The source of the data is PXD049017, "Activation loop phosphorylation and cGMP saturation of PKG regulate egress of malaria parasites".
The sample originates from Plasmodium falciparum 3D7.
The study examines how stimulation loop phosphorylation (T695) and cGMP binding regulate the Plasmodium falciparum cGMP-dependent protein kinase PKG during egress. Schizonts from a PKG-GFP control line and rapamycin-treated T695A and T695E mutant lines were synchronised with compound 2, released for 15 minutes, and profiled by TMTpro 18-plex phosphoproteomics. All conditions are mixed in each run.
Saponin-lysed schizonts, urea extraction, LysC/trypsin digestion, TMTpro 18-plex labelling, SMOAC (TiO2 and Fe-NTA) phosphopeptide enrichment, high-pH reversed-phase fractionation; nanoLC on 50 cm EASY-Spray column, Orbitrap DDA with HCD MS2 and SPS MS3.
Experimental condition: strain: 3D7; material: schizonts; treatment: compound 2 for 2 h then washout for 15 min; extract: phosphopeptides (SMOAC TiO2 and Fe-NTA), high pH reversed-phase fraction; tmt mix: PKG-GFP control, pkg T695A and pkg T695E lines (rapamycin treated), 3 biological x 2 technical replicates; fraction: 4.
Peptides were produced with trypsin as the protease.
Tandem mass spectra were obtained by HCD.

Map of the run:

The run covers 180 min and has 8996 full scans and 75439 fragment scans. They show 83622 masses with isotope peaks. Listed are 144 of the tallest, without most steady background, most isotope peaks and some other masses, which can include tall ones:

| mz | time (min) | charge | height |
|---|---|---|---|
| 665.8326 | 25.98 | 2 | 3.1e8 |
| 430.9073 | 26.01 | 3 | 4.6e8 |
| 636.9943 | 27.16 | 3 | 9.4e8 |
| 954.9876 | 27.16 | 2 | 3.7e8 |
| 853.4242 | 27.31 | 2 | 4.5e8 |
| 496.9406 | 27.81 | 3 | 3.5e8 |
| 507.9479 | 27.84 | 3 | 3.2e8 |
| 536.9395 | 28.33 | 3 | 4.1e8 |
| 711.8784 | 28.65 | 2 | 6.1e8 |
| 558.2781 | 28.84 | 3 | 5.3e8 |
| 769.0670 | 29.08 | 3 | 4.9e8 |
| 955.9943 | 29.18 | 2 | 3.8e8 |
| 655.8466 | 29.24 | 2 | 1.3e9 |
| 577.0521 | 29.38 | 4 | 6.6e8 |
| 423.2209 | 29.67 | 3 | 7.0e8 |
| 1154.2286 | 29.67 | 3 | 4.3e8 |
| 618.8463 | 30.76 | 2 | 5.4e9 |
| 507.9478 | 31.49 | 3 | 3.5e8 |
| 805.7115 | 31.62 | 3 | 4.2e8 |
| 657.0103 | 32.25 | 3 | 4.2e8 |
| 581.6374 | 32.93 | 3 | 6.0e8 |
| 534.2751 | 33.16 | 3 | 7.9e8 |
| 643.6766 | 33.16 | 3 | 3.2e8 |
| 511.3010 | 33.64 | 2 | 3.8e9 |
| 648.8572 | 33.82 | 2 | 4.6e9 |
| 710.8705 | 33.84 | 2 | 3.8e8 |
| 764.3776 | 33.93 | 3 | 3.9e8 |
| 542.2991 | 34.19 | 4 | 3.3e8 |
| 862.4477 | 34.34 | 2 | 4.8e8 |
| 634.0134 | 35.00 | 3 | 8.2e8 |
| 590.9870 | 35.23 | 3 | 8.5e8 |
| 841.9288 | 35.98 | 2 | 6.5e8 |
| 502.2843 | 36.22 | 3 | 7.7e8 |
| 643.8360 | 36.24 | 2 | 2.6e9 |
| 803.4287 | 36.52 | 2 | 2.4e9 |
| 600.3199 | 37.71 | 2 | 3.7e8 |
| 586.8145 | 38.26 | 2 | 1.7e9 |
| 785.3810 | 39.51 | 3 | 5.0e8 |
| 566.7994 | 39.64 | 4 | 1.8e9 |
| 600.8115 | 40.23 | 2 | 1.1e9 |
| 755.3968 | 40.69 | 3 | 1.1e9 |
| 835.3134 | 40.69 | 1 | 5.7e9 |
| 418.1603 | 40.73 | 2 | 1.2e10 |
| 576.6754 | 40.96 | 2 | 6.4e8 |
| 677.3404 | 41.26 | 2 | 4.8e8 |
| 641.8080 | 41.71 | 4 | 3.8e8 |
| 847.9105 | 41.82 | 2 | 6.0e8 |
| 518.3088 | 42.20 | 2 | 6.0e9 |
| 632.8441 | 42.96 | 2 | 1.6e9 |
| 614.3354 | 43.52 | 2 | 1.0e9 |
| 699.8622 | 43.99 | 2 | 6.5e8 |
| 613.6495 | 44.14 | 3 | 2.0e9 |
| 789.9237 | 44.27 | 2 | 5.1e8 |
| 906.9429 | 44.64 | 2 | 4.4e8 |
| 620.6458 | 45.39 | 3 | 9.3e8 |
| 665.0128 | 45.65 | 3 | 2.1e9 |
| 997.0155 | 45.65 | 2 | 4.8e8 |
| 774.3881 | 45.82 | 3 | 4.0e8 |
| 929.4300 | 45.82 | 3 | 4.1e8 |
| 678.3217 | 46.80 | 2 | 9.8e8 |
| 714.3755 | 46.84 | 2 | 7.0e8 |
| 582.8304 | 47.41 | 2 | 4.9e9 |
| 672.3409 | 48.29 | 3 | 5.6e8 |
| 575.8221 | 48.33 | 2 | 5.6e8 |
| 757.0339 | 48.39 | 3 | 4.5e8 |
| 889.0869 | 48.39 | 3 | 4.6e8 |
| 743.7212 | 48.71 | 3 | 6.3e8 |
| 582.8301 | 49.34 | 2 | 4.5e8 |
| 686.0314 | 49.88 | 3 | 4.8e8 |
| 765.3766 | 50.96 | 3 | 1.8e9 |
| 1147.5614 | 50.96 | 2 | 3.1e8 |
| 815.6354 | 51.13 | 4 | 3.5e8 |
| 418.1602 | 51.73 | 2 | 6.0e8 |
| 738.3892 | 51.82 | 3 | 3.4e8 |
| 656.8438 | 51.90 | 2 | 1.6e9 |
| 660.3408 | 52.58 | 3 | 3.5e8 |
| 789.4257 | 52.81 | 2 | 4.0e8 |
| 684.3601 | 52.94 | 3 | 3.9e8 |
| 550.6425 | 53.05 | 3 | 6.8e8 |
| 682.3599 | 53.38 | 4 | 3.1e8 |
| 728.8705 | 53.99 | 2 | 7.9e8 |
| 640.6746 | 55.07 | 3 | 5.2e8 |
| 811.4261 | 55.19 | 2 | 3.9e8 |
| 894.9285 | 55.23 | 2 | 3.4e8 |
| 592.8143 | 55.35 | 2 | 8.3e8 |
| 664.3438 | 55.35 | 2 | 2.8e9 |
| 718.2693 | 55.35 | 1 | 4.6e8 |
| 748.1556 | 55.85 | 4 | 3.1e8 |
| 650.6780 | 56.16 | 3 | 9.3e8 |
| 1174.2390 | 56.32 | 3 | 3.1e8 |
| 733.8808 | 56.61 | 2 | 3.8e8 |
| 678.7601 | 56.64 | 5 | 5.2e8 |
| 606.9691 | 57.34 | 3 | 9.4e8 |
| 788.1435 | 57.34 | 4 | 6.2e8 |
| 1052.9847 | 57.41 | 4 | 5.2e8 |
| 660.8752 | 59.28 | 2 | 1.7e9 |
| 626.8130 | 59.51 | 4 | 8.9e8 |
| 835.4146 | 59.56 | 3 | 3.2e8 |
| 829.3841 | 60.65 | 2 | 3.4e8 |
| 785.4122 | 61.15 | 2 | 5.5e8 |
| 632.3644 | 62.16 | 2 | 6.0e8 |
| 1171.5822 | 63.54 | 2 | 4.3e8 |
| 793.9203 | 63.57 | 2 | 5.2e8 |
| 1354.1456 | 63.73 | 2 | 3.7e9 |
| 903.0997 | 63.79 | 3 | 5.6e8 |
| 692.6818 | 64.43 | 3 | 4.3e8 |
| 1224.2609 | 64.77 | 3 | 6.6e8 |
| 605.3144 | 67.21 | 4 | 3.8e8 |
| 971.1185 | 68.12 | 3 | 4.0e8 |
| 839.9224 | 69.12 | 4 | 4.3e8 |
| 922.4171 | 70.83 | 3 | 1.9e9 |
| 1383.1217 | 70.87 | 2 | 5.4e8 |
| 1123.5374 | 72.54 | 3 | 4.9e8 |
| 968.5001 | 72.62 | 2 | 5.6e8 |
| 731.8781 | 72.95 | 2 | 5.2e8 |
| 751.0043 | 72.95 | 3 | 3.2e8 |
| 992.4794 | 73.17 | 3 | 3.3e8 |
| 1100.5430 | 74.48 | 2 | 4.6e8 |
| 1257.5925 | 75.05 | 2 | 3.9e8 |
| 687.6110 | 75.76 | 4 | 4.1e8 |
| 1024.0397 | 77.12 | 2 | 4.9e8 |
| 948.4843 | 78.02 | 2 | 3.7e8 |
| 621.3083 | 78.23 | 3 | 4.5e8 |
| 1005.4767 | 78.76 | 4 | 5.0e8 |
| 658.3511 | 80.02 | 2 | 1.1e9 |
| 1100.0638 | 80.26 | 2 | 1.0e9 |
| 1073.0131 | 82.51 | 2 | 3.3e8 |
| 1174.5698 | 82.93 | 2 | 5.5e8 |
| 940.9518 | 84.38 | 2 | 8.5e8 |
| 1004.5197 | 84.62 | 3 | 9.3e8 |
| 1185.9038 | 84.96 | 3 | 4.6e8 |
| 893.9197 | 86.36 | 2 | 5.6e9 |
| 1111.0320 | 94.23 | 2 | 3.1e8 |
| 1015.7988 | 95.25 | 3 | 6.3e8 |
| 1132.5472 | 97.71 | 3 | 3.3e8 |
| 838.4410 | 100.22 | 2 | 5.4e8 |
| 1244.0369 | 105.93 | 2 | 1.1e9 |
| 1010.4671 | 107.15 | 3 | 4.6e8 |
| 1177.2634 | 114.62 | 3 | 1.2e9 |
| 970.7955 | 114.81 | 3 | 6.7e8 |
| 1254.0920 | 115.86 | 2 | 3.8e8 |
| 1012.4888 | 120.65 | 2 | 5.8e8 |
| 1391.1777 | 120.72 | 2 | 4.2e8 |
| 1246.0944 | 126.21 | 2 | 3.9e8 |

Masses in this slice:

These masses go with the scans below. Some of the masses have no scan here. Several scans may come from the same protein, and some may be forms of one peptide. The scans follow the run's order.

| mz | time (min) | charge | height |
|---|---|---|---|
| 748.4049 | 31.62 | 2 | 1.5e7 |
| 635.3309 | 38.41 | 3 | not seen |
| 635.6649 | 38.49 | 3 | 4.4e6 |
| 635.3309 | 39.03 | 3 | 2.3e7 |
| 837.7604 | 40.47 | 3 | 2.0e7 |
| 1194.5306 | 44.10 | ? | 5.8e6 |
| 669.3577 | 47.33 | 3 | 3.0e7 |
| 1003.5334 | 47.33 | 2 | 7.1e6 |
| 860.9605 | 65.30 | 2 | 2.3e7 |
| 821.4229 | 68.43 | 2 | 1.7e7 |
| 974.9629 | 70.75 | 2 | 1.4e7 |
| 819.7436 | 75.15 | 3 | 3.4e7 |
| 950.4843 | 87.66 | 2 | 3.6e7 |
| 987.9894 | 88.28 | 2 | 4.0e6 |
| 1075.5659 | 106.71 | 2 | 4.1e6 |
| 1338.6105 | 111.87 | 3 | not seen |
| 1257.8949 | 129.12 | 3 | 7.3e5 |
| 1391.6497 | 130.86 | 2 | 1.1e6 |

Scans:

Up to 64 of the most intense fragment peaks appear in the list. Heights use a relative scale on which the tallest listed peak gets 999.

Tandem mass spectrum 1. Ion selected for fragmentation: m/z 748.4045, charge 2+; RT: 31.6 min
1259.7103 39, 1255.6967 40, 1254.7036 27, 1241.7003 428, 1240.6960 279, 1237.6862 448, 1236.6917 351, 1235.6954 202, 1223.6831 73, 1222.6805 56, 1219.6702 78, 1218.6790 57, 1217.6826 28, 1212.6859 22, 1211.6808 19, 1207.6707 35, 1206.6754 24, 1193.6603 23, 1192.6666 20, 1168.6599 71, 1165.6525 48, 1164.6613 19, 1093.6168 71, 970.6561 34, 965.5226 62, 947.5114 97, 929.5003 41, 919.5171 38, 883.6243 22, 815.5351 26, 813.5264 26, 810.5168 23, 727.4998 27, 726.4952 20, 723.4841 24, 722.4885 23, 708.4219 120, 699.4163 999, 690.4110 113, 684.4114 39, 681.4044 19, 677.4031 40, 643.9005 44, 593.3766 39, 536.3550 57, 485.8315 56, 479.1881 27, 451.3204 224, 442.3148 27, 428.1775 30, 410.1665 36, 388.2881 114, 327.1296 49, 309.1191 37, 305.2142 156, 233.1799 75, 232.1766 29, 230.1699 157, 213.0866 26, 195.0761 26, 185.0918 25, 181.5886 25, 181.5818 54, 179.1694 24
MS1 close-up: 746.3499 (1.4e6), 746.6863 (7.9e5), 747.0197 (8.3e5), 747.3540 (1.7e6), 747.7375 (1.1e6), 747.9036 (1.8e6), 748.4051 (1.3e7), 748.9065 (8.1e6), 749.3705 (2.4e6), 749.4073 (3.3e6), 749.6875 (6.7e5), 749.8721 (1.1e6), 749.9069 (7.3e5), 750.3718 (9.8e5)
Fragment matches:
y1 +K[+304.2071]	451.3204
y2 +K[+304.2071]	883.6243
y3 +S	970.6561
y4^2+ +T	536.3550
y5^2+ +N	593.3766
y6^2+ +T	643.9005
b2-H3PO4	213.0866
b3-H3PO4	327.1296
b4-H3PO4	428.1775
b6-H3PO4	947.5114
parent-H3PO4^2+	699.4163
cleaved tag	305.2142
Interpretation: [+42.0106]-S[+79.9663]TNTSK[+304.2071]K[+304.2071] (0.95)

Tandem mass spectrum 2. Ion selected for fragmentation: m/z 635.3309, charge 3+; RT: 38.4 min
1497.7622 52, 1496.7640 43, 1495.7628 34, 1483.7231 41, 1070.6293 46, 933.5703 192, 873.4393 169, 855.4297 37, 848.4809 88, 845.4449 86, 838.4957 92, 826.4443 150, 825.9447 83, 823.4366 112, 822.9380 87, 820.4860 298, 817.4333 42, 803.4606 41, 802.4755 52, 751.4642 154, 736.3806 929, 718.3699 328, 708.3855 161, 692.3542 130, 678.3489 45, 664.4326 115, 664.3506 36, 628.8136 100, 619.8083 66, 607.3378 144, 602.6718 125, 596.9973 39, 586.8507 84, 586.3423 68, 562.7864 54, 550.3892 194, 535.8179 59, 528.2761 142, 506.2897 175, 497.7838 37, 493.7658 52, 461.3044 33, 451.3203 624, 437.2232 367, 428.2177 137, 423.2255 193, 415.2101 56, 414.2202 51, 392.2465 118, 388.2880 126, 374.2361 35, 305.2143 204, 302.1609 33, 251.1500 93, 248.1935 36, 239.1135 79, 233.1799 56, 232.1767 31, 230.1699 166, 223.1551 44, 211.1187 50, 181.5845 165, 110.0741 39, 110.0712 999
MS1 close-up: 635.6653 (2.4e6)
Fragment matches:
y1 +K[+304.2071]	451.3203
y2 +V	550.3892
y3 +N	664.4326
y4 +S	751.4642
b1 +[+304.2071]-S	392.2465
b2 +N	506.2897
b4 +ET	736.3806
b5 +H	873.4393
b5^2+	437.2232
b6^2+ +I	493.7658
y5-H3PO4	820.4860
y6-H3PO4	933.5703
y7-H3PO4	1070.6293
y7-H3PO4^2+	535.8179
y8-H3PO4^2+	586.3423
b4-H2O	718.3699
b5-H2O	855.4297
b5-H2O^2+	428.2177
b7-H3PO4^2+	528.2761
b9-H3PO4^2+	628.8136
b10-H3PO4^2+	678.3489
a3	607.3378
a4	708.3855
a5	845.4449
parent-H3PO4^3+	602.6718
internal TH-CO	211.1187
internal HI-CO	223.1551
internal TH	239.1135
internal HI	251.1500
imm(H)	110.0712
cleaved tag	305.2143
Interpretation: [+304.2071]-SNETHIS[+79.9663]SNVK[+304.2071] (0.99)

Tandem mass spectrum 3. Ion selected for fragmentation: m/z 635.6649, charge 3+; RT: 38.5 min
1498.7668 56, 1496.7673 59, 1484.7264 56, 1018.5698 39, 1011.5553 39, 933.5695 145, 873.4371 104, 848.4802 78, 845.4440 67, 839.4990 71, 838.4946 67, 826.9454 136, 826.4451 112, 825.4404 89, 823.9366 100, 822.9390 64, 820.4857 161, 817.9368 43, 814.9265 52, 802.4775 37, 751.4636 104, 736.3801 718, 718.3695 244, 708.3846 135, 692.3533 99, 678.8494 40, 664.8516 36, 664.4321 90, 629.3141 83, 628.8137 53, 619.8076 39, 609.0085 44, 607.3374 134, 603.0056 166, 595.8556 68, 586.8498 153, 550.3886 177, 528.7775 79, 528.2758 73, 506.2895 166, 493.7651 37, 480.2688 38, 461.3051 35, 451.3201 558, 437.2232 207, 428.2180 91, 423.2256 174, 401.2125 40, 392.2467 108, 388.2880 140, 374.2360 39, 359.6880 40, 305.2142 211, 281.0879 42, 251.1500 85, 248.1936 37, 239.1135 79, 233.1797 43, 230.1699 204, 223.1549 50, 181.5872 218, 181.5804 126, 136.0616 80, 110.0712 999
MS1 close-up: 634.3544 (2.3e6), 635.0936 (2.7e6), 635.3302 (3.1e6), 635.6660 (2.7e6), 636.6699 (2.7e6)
Fragment matches:
y1 +K[+304.2071]	451.3201
y2 +V	550.3886
y3 +N	664.4321
y4 +S	751.4636
b1 +[+304.2071]-S	392.2467
b2 +N	506.2895
b4 +ET	736.3801
b5 +H	873.4371
b5^2+	437.2232
b6^2+ +I	493.7651
y5-H3PO4	820.4857
y6-H3PO4	933.5695
b4-H2O	718.3695
b5-H2O^2+	428.2180
b7-H3PO4^2+	528.2758
b9-H3PO4^2+	628.8137
a3	607.3374
a4	708.3846
a5	845.4440
internal HI-CO	223.1549
internal TH	239.1135
internal HI	251.1500
internal IS[+79.9663]	281.0879
imm(H)	110.0712
cleaved tag	305.2142
b7-H3PO4^2+ M+1	528.7775
b9-H3PO4^2+ M+1	629.3141
Interpretation: [+304.2071]-SNETHIS[+79.9663]SNVK[+304.2071] as its M+1 isotope (0.95) / [+304.2071]-SNTEHIS[+79.9663]SNVK[+304.2071] as its M+1 isotope (0.05)

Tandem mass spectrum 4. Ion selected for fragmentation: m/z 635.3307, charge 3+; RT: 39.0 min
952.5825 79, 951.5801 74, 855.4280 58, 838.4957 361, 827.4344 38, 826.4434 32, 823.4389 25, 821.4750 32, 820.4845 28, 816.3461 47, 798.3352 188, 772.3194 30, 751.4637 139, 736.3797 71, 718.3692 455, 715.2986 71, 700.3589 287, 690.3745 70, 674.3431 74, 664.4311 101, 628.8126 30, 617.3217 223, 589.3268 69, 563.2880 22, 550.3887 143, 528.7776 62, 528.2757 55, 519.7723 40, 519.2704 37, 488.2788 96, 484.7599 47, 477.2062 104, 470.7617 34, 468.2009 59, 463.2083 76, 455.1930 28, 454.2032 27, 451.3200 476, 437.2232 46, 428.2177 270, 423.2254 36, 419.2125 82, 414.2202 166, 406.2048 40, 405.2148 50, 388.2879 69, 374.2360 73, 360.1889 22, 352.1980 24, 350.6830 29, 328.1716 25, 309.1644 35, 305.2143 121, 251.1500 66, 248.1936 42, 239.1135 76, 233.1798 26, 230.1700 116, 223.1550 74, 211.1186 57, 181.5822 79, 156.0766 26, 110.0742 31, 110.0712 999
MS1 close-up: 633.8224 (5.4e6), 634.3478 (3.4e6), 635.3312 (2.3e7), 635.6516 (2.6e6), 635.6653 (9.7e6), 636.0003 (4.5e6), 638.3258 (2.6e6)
The same precursor as scan 2. A modification may sit on another residue here, which would move the fragments between the two sites. Recurring here: scan 2's y1, y2, y3 and y4.
Fragment matches:
y1 +K[+304.2071]	451.3200
y2 +V	550.3887
y3 +N	664.4311
y4 +S	751.4637
y5 +S	838.4957
y6 +I	951.5801
b3 +[+304.2071]-S[+79.9663]NE	715.2986
b4 +T	816.3461
b5^2+ +H	477.2062
y5-H2O	820.4845
y5-NH3	821.4750
b2-H3PO4	488.2788
b3-H3PO4	617.3217
b4-H3PO4	718.3692
b4-H2O	798.3352
b5-H3PO4	855.4280
b5-H3PO4^2+	428.2177
b5-H2O^2+	468.2009
b6-H3PO4^2+	484.7599
b7-H3PO4^2+	528.2757
b9-H3PO4^2+	628.8126
internal TH-CO	211.1186
internal HI-CO	223.1550
internal TH	239.1135
internal HI	251.1500
internal THI	352.1980
imm(H)	110.0712
cleaved tag	305.2143
b7-H3PO4^2+ M+1	528.7776
y6 M+1	952.5825
Interpretation: [+304.2071]-S[+79.9663]NETHISSNVK[+304.2071] (0.99)

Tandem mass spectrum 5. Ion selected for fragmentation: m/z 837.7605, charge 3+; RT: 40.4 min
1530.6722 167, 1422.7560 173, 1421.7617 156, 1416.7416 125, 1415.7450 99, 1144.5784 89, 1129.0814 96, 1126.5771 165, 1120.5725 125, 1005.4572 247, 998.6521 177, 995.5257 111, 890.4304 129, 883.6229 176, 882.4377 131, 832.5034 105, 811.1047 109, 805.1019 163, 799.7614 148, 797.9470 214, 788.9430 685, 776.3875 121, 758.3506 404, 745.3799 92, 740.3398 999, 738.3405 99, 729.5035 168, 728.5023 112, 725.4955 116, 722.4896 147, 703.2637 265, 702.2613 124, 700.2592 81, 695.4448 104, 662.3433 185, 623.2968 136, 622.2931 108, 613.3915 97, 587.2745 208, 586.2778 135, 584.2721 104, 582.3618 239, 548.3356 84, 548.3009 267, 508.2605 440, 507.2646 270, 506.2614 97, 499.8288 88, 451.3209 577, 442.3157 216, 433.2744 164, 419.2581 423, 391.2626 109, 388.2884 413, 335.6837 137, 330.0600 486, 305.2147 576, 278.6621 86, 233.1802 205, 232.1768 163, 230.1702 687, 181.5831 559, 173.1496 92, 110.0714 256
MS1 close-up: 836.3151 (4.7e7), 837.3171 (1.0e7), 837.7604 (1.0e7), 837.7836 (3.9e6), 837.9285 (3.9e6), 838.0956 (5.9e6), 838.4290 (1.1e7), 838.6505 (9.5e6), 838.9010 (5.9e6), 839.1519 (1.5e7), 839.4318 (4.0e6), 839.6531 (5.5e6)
Fragment matches:
y1 +K[+304.2071]	451.3209
y2 +K[+304.2071]	883.6229
y2^2+	442.3157
y3 +D	998.6521
y3^2+	499.8288
y5^2+ +NI	613.3915
b1 +[+304.2071]-N	419.2581
b2 +E	548.3009
b3 +N	662.3433
b4 +N	776.3875
b5 +N	890.4304
b6 +D	1005.4572
b11-H3PO4	1530.6722
a1	391.2626
parent-H3PO4^3+	805.1019
cleaved tag	305.2147
Interpretation: [+304.2071]-NENNNDS[+79.9663]NNIDK[+304.2071]K[+304.2071] (0.99)

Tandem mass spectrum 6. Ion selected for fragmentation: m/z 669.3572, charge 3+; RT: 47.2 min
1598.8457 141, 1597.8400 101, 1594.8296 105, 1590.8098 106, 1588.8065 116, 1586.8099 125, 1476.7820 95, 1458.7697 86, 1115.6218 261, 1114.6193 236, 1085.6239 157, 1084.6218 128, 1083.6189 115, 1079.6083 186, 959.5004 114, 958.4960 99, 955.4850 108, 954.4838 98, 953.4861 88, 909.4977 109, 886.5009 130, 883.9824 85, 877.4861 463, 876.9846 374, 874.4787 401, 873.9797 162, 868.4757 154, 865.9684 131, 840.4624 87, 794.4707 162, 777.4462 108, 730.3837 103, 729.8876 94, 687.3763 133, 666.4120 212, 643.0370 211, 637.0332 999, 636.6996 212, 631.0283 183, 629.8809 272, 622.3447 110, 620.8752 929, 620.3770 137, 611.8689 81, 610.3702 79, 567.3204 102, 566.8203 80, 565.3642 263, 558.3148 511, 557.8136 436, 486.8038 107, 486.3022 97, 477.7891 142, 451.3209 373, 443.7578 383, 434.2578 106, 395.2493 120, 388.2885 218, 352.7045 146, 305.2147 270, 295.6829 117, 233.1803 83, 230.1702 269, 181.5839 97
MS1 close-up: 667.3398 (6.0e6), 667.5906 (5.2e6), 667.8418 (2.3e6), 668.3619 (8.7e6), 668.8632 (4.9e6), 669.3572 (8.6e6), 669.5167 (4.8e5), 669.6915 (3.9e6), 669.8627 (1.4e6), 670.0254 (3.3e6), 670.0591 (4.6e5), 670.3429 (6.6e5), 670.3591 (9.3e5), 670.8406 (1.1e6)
Fragment matches:
y1 +K[+304.2071]	451.3209
y2 +N	565.3642
y3 +T	666.4120
y4 +Q	794.4707
y5 +D	909.4977
b1 +[+304.2071]-E	434.2578
b2^2+ +R	295.6829
b3^2+ +N	352.7045
y4-NH3	777.4462
b3-NH3	687.3763
b5-H3PO4	886.5009
b5-H3PO4^2+	443.7578
b7-H3PO4	1114.6193
b7-H3PO4^2+	557.8136
parent-H3PO4^3+	636.6996
cleaved tag	305.2147
b7-H3PO4^2+ M+1	558.3148
b7-H3PO4 M+1	1115.6218
Interpretation: [+304.2071]-ERNIS[+79.9663]IDQTNK[+304.2071] (0.99)

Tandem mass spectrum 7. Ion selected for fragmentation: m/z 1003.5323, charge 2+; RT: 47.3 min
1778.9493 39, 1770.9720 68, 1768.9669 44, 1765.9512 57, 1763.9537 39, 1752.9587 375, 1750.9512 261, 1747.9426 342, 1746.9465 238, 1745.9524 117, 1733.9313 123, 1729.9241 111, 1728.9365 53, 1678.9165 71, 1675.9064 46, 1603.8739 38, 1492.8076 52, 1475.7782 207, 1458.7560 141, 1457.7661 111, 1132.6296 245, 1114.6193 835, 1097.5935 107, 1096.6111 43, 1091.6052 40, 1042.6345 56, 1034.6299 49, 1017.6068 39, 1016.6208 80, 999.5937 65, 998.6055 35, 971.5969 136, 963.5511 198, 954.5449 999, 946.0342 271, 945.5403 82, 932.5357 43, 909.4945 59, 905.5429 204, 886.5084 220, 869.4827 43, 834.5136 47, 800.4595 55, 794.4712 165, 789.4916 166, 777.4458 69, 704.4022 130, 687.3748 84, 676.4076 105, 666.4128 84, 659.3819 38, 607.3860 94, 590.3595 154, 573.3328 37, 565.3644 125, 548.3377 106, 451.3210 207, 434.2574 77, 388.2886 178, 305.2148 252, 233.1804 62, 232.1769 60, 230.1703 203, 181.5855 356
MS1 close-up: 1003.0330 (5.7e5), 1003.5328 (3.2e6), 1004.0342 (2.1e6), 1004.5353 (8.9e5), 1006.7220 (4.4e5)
Same neutral mass as scan 6, at another charge and at about the same time. Recurring here: scan 6's b1, y1, y2, y3, y4 and y5.
Fragment matches:
y1 +K[+304.2071]	451.3210
y2 +N	565.3644
y3 +T	666.4128
y4 +Q	794.4712
y5 +D	909.4945
b1 +[+304.2071]-E	434.2574
b2 +R	590.3595
b3 +N	704.4022
y2-NH3	548.3377
y4-NH3	777.4458
y7-H3PO4	1091.6052
b2-NH3	573.3328
b3-NH3	687.3748
b4-NH3	800.4595
b5-H3PO4	886.5084
b6-H3PO4	999.5937
b7-H3PO4	1114.6193
b10-H3PO4	1457.7661
a3	676.4076
parent-H3PO4^2+	954.5449
cleaved tag	305.2148
Interpretation: [+304.2071]-ERNIS[+79.9663]IDQTNK[+304.2071] (0.99)

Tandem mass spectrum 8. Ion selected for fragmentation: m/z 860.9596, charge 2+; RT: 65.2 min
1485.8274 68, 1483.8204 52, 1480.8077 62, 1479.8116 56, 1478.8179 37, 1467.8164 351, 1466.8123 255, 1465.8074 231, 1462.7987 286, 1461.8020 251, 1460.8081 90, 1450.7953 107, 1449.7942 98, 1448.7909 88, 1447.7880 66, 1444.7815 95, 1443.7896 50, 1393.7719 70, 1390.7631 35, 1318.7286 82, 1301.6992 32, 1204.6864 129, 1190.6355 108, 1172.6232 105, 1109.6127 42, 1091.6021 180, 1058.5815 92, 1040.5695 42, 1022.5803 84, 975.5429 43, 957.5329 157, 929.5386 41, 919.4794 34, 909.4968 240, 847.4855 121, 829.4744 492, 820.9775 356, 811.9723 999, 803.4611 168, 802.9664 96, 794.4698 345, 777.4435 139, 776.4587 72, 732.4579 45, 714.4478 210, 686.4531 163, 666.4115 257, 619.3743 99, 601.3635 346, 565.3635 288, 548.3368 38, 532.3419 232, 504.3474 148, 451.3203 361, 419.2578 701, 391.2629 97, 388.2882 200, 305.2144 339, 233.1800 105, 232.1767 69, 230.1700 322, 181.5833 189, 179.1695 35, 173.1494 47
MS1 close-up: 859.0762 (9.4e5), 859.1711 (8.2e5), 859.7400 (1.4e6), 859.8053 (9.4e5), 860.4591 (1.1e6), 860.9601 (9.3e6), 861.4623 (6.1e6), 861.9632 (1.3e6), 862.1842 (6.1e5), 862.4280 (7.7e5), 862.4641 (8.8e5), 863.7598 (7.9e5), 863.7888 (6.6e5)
Relative to scan 6, this peptide measures about 285.15 Da lighter. Shared peaks include scan 6's y1, y2, y3, y4 and y5.
Fragment matches:
y1 +K[+304.2071]	451.3203
y2 +N	565.3635
y3 +T	666.4115
y4 +Q	794.4698
y5 +D	909.4968
y6 +I	1022.5803
b1 +[+304.2071]-N	419.2578
b2 +I	532.3419
y2-NH3	548.3368
y4-H2O	776.4587
y4-NH3	777.4435
y7-H3PO4	1091.6021
y8-H3PO4	1204.6864
b3-H3PO4	601.3635
b4-H3PO4	714.4478
b5-H3PO4	829.4744
b6-H3PO4	957.5329
b7-H3PO4	1058.5815
b8-H3PO4	1172.6232
a1	391.2629
a2	504.3474
parent-H3PO4^2+	811.9723
cleaved tag	305.2144
Interpretation: [+304.2071]-NIS[+79.9663]IDQTNK[+304.2071] (0.99)

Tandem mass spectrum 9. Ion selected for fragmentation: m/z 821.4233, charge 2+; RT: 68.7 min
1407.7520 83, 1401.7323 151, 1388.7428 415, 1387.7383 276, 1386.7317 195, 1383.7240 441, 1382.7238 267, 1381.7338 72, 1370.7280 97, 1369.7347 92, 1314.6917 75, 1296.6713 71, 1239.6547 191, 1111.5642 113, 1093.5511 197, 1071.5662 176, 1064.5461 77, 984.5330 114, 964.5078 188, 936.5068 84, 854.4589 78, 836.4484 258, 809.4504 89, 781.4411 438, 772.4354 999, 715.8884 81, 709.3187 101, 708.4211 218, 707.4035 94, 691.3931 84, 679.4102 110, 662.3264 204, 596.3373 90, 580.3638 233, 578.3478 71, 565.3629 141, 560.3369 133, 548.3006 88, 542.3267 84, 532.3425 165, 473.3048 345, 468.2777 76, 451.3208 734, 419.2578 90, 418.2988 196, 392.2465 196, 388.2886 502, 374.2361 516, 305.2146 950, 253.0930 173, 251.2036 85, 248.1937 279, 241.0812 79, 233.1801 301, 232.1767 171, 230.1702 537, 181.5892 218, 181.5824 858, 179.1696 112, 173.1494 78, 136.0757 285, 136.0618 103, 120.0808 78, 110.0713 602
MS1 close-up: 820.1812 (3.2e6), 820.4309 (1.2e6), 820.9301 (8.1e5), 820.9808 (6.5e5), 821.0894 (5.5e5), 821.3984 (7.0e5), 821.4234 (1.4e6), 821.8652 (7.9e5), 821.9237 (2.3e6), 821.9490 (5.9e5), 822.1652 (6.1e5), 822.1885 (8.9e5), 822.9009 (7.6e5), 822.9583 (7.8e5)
Fragment matches: none made
Interpretation: unknown

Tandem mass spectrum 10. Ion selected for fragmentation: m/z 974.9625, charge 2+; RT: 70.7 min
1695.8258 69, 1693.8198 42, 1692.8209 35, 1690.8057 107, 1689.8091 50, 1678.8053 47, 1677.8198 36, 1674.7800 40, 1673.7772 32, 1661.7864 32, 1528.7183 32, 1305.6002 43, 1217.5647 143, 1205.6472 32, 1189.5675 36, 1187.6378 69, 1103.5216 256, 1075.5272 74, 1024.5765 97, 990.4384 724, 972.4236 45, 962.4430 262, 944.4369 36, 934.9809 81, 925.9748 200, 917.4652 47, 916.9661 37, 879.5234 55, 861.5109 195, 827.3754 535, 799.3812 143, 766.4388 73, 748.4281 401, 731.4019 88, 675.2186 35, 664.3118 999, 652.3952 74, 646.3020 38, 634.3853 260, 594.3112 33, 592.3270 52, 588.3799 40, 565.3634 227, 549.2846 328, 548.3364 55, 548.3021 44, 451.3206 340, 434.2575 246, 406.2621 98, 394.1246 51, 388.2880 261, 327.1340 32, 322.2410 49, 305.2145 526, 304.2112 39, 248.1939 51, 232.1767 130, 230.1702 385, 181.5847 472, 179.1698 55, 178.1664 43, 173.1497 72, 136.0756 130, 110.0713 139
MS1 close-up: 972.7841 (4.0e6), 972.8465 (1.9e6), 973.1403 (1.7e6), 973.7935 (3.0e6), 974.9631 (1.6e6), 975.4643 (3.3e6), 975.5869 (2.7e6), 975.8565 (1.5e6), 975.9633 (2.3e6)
Fragment matches:
y1 +K[+304.2071]	451.3206
y2 +N	565.3634
b1 +[+304.2071]-E	434.2575
b2 +D	549.2846
b3 +D	664.3118
b4 +Y	827.3754
b5 +Y	990.4384
b6 +I	1103.5216
b7 +N	1217.5647
y2-NH3	548.3364
y3-H3PO4	634.3853
y4-H3PO4	748.4281
y5-H3PO4	861.5109
y6-H3PO4	1024.5765
y7-H3PO4	1187.6378
b3-H2O	646.3020
b5-H2O	972.4236
a1	406.2621
a4	799.3812
a5	962.4430
a6	1075.5272
a7	1189.5675
parent-H3PO4^2+	925.9748
internal YY	327.1340
internal DDY	394.1246
imm(Y)	136.0756
cleaved tag	305.2145
Interpretation: [+304.2071]-EDDYYINS[+79.9663]NK[+304.2071] (0.99)

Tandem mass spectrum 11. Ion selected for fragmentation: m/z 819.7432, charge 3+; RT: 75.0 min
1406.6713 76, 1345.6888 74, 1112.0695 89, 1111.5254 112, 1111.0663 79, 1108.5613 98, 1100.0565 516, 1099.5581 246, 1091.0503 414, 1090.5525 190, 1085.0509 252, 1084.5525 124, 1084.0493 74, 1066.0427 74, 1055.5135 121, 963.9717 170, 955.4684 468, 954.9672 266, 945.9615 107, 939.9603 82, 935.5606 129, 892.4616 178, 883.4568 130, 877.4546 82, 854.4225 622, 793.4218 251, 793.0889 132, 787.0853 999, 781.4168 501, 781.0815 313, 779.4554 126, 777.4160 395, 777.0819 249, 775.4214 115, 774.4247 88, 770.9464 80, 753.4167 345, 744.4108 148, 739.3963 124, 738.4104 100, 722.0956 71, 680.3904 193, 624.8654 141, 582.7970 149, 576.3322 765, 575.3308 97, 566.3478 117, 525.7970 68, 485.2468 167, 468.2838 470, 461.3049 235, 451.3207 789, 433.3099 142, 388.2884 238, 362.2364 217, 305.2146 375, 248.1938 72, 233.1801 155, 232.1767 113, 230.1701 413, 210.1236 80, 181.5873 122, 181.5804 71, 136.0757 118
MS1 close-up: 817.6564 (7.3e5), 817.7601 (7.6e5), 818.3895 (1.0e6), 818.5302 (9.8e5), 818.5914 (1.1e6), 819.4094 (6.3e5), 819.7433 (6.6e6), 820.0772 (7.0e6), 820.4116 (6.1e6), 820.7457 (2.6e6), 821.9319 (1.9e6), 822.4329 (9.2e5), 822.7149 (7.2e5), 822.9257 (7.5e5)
Fragment matches:
y1 +K[+304.2071]	451.3207
y2 +D	566.3478
y3 +N	680.3904
y4 +V	779.4554
y5 +R	935.5606
y5^2+	468.2838
y6^2+ +D	525.7970
y7^2+ +V	575.3308
y8^2+ +V	624.8654
b1 +[+304.2071]-G	362.2364
b2 +V	461.3049
b3 +D	576.3322
b4 +Y	739.3963
b5 +D	854.4225
b6 +T	955.4684
y11-H3PO4^2+	753.4167
y13-H3PO4^2+	892.4616
b8-H3PO4	1111.5254
b15-H3PO4^2+	954.9672
a2	433.3099
parent-H3PO4^3+	787.0853
internal DRVN	485.2468
imm(Y)	136.0757
cleaved tag	305.2146
Interpretation: [+304.2071]-GVDYDTSS[+79.9663]VVDRVNDK[+304.2071] (0.55) / [+304.2071]-GVDYDTS[+79.9663]SVVDRVNDK[+304.2071] (0.40)

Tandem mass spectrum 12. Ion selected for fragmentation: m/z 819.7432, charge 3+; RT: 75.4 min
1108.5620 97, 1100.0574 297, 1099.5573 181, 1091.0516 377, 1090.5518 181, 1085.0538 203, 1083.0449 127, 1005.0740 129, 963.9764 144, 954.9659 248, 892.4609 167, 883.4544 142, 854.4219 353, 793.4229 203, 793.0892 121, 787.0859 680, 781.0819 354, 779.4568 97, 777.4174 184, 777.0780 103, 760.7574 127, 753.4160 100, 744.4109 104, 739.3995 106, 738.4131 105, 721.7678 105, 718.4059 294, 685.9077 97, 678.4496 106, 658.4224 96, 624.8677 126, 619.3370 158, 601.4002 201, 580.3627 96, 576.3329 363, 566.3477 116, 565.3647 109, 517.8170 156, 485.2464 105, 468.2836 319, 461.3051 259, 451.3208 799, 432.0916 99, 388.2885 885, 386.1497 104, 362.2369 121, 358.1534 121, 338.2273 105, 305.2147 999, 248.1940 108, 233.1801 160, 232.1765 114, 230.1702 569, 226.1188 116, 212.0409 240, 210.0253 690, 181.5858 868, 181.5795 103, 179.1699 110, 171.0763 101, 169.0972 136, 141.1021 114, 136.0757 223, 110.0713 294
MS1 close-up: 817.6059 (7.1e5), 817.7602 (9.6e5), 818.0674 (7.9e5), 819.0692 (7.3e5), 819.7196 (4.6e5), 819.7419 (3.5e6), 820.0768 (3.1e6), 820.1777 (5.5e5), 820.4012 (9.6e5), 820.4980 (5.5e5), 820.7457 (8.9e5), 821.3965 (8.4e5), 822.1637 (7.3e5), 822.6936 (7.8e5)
Fragment matches:
y1 +K[+304.2071]	451.3208
y2 +D	566.3477
y4 +VN	779.4568
y5^2+ +R	468.2836
y8^2+ +VVD	624.8677
b1 +[+304.2071]-G	362.2369
b2 +V	461.3051
b3 +D	576.3329
b4 +Y	739.3995
b5 +D	854.4219
y11-H3PO4^2+	753.4160
y13-H3PO4^2+	892.4609
b15-H3PO4^2+	954.9659
parent-H3PO4^3+	787.0859
internal DRVN	485.2464
imm(Y)	136.0757
cleaved tag	305.2147
Interpretation: [+304.2071]-GVDYDTS[+79.9663]SVVDRVNDK[+304.2071] (0.50) / [+304.2071]-GVDYDTSS[+79.9663]VVDRVNDK[+304.2071] (0.30) / [+304.2071]-GVDYDT[+79.9663]SSVVDRVNDK[+304.2071] (0.20)

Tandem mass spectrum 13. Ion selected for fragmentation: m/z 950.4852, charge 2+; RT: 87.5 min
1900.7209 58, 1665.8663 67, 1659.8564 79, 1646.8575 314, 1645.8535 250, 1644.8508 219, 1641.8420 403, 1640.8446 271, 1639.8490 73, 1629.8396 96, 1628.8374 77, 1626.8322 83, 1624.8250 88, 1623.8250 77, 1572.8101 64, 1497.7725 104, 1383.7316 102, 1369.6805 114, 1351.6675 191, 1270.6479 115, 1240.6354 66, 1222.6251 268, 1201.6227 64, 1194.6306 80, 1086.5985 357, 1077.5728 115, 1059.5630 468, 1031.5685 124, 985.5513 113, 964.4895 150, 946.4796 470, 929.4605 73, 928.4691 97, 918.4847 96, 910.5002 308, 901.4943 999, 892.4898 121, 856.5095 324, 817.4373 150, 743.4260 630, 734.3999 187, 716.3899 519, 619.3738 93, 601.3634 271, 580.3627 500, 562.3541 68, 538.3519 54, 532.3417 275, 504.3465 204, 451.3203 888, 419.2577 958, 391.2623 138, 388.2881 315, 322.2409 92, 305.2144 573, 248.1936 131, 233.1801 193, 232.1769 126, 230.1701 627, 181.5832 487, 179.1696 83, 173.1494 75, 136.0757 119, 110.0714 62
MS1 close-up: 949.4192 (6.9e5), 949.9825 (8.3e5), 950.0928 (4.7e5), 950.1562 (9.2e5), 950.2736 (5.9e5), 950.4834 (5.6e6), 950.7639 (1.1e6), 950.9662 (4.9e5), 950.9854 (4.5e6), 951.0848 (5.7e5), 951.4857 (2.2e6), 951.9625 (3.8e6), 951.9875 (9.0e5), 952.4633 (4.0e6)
Fragment matches:
y1 +K[+304.2071]	451.3203
y2 +E	580.3627
y3 +Y	743.4260
y4 +L	856.5095
y5 +E	985.5513
y6 +T	1086.5985
y7 +D	1201.6227
b1 +[+304.2071]-N	419.2577
b2 +L	532.3417
y2-H2O	562.3541
y8-H3PO4	1270.6479
y9-H3PO4	1383.7316
b3-H3PO4	601.3634
b4-H3PO4	716.3899
b5-H3PO4	817.4373
b6-H3PO4	946.4796
b7-H3PO4	1059.5630
b8-H3PO4	1222.6251
b9-H3PO4	1351.6675
a1	391.2623
a2	504.3465
parent-H3PO4^2+	901.4943
imm(Y)	136.0757
cleaved tag	305.2144
Interpretation: [+304.2071]-NLS[+79.9663]DTELYEK[+304.2071] (0.70) / [+304.2071]-NLSDT[+79.9663]ELYEK[+304.2071] (0.30)

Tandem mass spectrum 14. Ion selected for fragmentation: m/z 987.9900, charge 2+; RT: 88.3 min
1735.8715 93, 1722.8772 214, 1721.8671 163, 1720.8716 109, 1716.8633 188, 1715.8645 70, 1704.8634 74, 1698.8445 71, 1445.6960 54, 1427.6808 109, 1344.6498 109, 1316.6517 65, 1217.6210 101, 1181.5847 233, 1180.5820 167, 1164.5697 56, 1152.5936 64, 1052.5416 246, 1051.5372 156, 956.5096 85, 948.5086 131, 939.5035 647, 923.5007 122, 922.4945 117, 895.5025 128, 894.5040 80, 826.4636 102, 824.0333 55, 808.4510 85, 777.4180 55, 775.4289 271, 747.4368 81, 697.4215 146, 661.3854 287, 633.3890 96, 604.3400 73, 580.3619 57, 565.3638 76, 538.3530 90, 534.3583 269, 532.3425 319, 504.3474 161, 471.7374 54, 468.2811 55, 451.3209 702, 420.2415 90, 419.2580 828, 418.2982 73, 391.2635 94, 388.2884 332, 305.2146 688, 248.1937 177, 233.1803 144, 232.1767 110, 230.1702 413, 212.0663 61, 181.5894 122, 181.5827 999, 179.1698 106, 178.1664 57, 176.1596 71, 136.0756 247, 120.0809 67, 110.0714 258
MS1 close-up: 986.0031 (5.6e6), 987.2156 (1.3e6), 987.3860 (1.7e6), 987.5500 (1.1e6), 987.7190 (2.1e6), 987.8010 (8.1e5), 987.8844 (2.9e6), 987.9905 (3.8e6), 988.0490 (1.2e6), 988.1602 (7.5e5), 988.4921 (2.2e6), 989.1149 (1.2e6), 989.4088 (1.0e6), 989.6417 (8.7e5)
Fragment matches:
y1 +K[+304.2071]	451.3209
b1 +[+304.2071]-N	419.2580
b2 +I	532.3425
b3 +E	661.3854
b4 +N	775.4289
b5 +F	922.4945
b6 +E	1051.5372
b7 +E	1180.5820
y2-H3PO4	534.3583
y3-H3PO4	697.4215
y4-H3PO4	826.4636
a1	391.2635
a2	504.3474
a3	633.3890
a4	747.4368
a5	894.5040
a7	1152.5936
imm(F)	120.0809
imm(Y)	136.0756
cleaved tag	305.2146
b5 M+1	923.5007
b7 M+1	1181.5847
Interpretation: [+304.2071]-NIENFEEYT[+79.9663]K[+304.2071] (0.99)

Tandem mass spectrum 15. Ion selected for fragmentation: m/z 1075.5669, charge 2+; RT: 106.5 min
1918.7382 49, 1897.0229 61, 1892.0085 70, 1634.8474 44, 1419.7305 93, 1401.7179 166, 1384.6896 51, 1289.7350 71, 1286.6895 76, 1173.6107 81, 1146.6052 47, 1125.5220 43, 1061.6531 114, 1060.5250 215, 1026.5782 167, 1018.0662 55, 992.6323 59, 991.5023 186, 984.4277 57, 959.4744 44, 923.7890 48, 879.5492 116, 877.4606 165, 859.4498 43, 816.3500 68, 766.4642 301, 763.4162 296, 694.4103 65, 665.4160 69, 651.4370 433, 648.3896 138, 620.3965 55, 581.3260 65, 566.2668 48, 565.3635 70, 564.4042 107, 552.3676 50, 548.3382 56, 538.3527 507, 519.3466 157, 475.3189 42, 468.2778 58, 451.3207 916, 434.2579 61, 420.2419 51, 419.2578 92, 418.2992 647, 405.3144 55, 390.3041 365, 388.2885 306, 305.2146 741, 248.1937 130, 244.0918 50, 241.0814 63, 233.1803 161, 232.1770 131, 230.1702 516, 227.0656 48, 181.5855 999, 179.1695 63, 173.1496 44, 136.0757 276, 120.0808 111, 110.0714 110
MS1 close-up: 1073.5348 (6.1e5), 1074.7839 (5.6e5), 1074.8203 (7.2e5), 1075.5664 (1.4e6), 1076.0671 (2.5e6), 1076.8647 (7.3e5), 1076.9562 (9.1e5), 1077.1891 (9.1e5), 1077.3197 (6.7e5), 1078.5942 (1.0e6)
Fragment matches:
y1 +K[+304.2071]	451.3207
y2 +S	538.3527
y3 +I	651.4370
y4 +D	766.4642
y5 +L	879.5492
y6 +L	992.6323
b1 +[+304.2071]-I	418.2992
b2 +T	519.3466
b3 +E	648.3896
b4 +D	763.4162
b5 +N	877.4606
b6 +N	991.5023
y7-H3PO4	1061.6531
y9-H3PO4	1289.7350
y12-H3PO4	1634.8474
b5-H2O	859.4498
b7-H3PO4	1060.5250
b8-H3PO4	1173.6107
b9-H3PO4	1286.6895
b10-H3PO4	1401.7179
a1	390.3041
a3	620.3965
parent-H3PO4^2+	1026.5782
cleaved tag	305.2146
Interpretation: [+304.2071]-ITEDNNS[+79.9663]LLDISK[+304.2071] (0.99)

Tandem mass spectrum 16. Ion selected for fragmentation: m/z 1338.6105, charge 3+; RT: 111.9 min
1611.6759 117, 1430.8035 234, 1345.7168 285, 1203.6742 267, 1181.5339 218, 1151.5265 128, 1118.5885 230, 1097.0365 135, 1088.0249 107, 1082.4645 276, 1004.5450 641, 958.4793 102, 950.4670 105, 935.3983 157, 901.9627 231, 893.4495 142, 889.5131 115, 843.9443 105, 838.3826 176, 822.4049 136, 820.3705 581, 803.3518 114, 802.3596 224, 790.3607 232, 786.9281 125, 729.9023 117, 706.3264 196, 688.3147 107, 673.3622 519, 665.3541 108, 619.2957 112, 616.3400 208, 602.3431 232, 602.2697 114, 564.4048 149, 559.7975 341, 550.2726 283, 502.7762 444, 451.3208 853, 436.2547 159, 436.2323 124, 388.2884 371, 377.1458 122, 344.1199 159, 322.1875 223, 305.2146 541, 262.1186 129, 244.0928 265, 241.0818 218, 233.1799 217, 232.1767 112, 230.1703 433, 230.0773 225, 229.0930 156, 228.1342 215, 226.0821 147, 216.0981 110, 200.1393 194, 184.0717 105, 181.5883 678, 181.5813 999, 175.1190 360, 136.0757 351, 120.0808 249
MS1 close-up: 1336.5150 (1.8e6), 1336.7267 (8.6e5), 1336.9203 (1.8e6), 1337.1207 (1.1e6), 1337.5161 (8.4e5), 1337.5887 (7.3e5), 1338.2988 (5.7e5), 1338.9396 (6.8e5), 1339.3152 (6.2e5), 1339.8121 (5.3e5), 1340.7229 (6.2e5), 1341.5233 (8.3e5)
Fragment matches:
y1 +R	175.1190
y2 +F	322.1875
y3 +N	436.2323
y4 +N	550.2726
b5	889.5131
b6 +D	1004.5450
b6^2+	502.7762
b7 +N	1118.5885
b7^2+	559.7975
b8^2+ +I	616.3400
b9 +N	1345.7168
b9^2+	673.3622
b10^2+ +I	729.9023
b11^2+ +N	786.9281
b12^2+ +N	843.9443
b14^2+ +DN	958.4793
y5-H3PO4	619.2957
y6-H3PO4	706.3264
y7-H3PO4	820.3705
y8-H3PO4	935.3983
y9-H3PO4	1082.4645
y10-H3PO4	1181.5339
b5-H2O^2+	436.2547
b16-NH3^2+	1088.0249
internal NDN	344.1199
internal DNF	377.1458
imm(F)	120.0808
cleaved tag	305.2146
Interpretation: [+304.2071]-SRNINDNININNDNFEINEADVFDNSS[+79.9663]NNFR as its M+1 isotope (0.85) / [+304.2071]-SRNINDNININNDNFEINEADVFDNS[+79.9663]SNNFR as its M+1 isotope (0.10)

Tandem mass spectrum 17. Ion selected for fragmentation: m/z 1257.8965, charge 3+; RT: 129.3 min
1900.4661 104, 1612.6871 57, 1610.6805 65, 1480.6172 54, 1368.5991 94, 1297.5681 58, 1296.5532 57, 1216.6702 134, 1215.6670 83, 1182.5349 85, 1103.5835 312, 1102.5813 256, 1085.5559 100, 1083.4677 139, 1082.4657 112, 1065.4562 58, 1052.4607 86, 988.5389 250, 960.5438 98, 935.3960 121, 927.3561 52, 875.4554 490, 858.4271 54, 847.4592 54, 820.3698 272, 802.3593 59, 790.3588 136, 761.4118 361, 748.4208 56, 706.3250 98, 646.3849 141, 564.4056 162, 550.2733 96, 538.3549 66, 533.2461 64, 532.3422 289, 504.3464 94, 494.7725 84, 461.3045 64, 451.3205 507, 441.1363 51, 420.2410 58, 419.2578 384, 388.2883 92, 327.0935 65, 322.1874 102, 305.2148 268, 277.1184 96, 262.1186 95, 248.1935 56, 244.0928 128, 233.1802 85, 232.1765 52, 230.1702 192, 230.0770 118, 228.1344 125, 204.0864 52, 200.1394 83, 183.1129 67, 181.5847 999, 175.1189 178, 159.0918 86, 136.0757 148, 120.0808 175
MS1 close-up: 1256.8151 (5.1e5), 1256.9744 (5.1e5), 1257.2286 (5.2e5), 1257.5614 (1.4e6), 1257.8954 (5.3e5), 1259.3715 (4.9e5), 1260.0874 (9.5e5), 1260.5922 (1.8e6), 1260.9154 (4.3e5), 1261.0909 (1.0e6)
Fragment matches:
y1 +R	175.1189
y2 +F	322.1874
y4 +NN	550.2733
b1 +[+304.2071]-N	419.2578
b2 +I	532.3422
b3 +N	646.3849
b4 +D	761.4118
b5 +N	875.4554
b6 +I	988.5389
b7 +N	1102.5813
b8 +I	1215.6670
y4-NH3	533.2461
y6-H3PO4	706.3250
y7-H3PO4	820.3698
y8-H3PO4	935.3960
y9-H3PO4	1082.4657
y11-H3PO4	1296.5532
y14-H3PO4	1610.6805
b5-NH3	858.4271
b7-NH3	1085.5559
a2	504.3464
a5	847.4592
a6	960.5438
internal IN-CO	200.1394
internal IN	228.1344
internal ND	230.0770
internal NE	244.0928
internal NF	262.1186
internal FE	277.1184
imm(F)	120.0808
cleaved tag	305.2148
y9-H3PO4 M+1	1083.4677
b7 M+1	1103.5835
b8 M+1	1216.6702
Interpretation: [+304.2071]-NINDNININNDNFEINEADVFDNSS[+79.9663]NNFR as its M+2 isotope (0.30) / [+304.2071]-NINDNININNDNFEINEADVFDNS[+79.9663]SNNFR as its M+2 isotope (0.25) / [+304.2071]-NINDNININN[+0.9840]DNFEINEADVFDNS[+79.9663]SNNFR as its M+1 isotope (0.15) / [+304.2071]-NINDNININNDN[+0.9840]FEINEADVFDNS[+79.9663]SNNFR as its M+1 isotope (0.15)

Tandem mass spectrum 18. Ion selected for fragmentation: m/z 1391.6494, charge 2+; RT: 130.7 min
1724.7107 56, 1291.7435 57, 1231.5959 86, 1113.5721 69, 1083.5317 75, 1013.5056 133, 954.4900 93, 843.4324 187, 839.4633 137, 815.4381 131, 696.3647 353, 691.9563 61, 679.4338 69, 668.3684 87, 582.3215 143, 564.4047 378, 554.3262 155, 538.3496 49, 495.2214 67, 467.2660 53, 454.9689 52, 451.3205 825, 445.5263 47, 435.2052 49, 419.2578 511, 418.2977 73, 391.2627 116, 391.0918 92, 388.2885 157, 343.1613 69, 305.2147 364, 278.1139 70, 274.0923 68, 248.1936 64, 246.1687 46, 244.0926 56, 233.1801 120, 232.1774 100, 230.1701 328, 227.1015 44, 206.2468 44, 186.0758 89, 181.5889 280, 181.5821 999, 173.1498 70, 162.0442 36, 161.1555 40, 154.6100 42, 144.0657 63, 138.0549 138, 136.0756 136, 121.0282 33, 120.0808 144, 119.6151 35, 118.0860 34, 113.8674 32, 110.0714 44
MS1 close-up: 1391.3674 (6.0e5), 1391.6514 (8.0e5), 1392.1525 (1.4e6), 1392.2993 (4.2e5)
Fragment matches:
y1 +K[+304.2071]	451.3205
y2 +I	564.4047
y3 +D	679.4338
y4 +C[+57.0215]	839.4633
y5 +D	954.4900
y6 +E	1083.5317
b1 +[+304.2071]-N	419.2578
b2 +Y	582.3215
b3 +N	696.3647
b4 +F	843.4324
b6-H3PO4	1013.5056
a1	391.2627
a2	554.3262
a3	668.3684
a4	815.4381
internal QD	244.0926
internal YN	278.1139
internal VQD	343.1613
internal DC[+57.0215]D	391.0918
imm(F)	120.0808
imm(Y)	136.0756
cleaved tag	305.2147
Interpretation: [+304.2071]-NYNFTS[+79.9663]VQDVFEDC[+57.0215]DIK[+304.2071] (0.65) / [+304.2071]-NYNFT[+79.9663]SVQDVFEDC[+57.0215]DIK[+304.2071] (0.30)

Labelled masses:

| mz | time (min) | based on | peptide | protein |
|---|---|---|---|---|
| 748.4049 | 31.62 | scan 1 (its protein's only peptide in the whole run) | [+42.0106]-S[+79.9663]TNTSK[+304.2071]K[+304.2071] | Zinc finger protein, putative (Q8I383) (rests on one peptide) |
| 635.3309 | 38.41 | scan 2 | [+304.2071]-SNETHIS[+79.9663]SNVK[+304.2071] | phosphoinositide 5-phosphatase (Q8IC15) |
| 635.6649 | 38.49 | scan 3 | [+304.2071]-SNETHIS[+79.9663]SNVK[+304.2071] as its M+1 isotope | phosphoinositide 5-phosphatase (Q8IC15) |
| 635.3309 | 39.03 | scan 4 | [+304.2071]-S[+79.9663]NETHISSNVK[+304.2071] | phosphoinositide 5-phosphatase (Q8IC15) |
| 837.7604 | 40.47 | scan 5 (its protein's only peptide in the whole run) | [+304.2071]-NENNNDS[+79.9663]NNIDK[+304.2071]K[+304.2071] | riboflavin kinase (Q8IDB3) (rests on one peptide) |
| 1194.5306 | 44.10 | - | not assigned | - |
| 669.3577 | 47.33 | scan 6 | [+304.2071]-ERNIS[+79.9663]IDQTNK[+304.2071] | phosphoinositide 5-phosphatase (Q8IC15) |
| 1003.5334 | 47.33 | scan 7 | [+304.2071]-ERNIS[+79.9663]IDQTNK[+304.2071] | phosphoinositide 5-phosphatase (Q8IC15) |
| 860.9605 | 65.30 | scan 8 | [+304.2071]-NIS[+79.9663]IDQTNK[+304.2071] | phosphoinositide 5-phosphatase (Q8IC15) |
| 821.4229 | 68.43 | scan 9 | not assigned | - |
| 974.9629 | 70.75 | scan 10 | [+304.2071]-EDDYYINS[+79.9663]NK[+304.2071] | phosphoinositide 5-phosphatase (Q8IC15) |
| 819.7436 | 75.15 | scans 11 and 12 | [+304.2071]-GVDYDTSS[+79.9663]VVDRVNDK[+304.2071] (site uncertain) | Rab-GAP TBC domain-containing protein (O97299) |
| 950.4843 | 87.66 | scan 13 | [+304.2071]-NLS[+79.9663]DTELYEK[+304.2071] (site uncertain) | Rab-GAP TBC domain-containing protein (O97299) |
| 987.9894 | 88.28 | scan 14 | [+304.2071]-NIENFEEYT[+79.9663]K[+304.2071] | phosphoinositide 5-phosphatase (Q8IC15) |
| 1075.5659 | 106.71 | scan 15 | [+304.2071]-ITEDNNS[+79.9663]LLDISK[+304.2071] | phosphoinositide 5-phosphatase (Q8IC15) |
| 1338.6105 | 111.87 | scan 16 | [+304.2071]-SRNINDNININNDNFEINEADVFDNSS[+79.9663]NNFR as its M+1 isotope (site uncertain) | phosphoinositide 5-phosphatase (Q8IC15) |
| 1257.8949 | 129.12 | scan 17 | [+304.2071]-NINDNININNDNFEINEADVFDNSS[+79.9663]NNFR as its M+2 isotope (modification uncertain) | phosphoinositide 5-phosphatase (Q8IC15) |
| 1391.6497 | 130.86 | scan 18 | [+304.2071]-NYNFTS[+79.9663]VQDVFEDC[+57.0215]DIK[+304.2071] (site uncertain) | phosphoinositide 5-phosphatase (Q8IC15) |

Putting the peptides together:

- Scans 2, 3, 4, 6, 7, 8, 10, 14, 15, 16, 17 and 18: 9 peptides of phosphoinositide 5-phosphatase (PF3D7_0705500, Q8IC15). These scans cover residues 2086-2098, 2192-2202, 2231-2240, 2305-2335, 2338-2354, 2642-2652 and 2805-2814 of its 2814 residues.
- Scans 11, 12 and 13: 2 peptides of Rab-GAP TBC domain-containing protein (PF3D7_0323100, O97299). These scans cover residues 41-50 and 691-706 of its 1542 residues.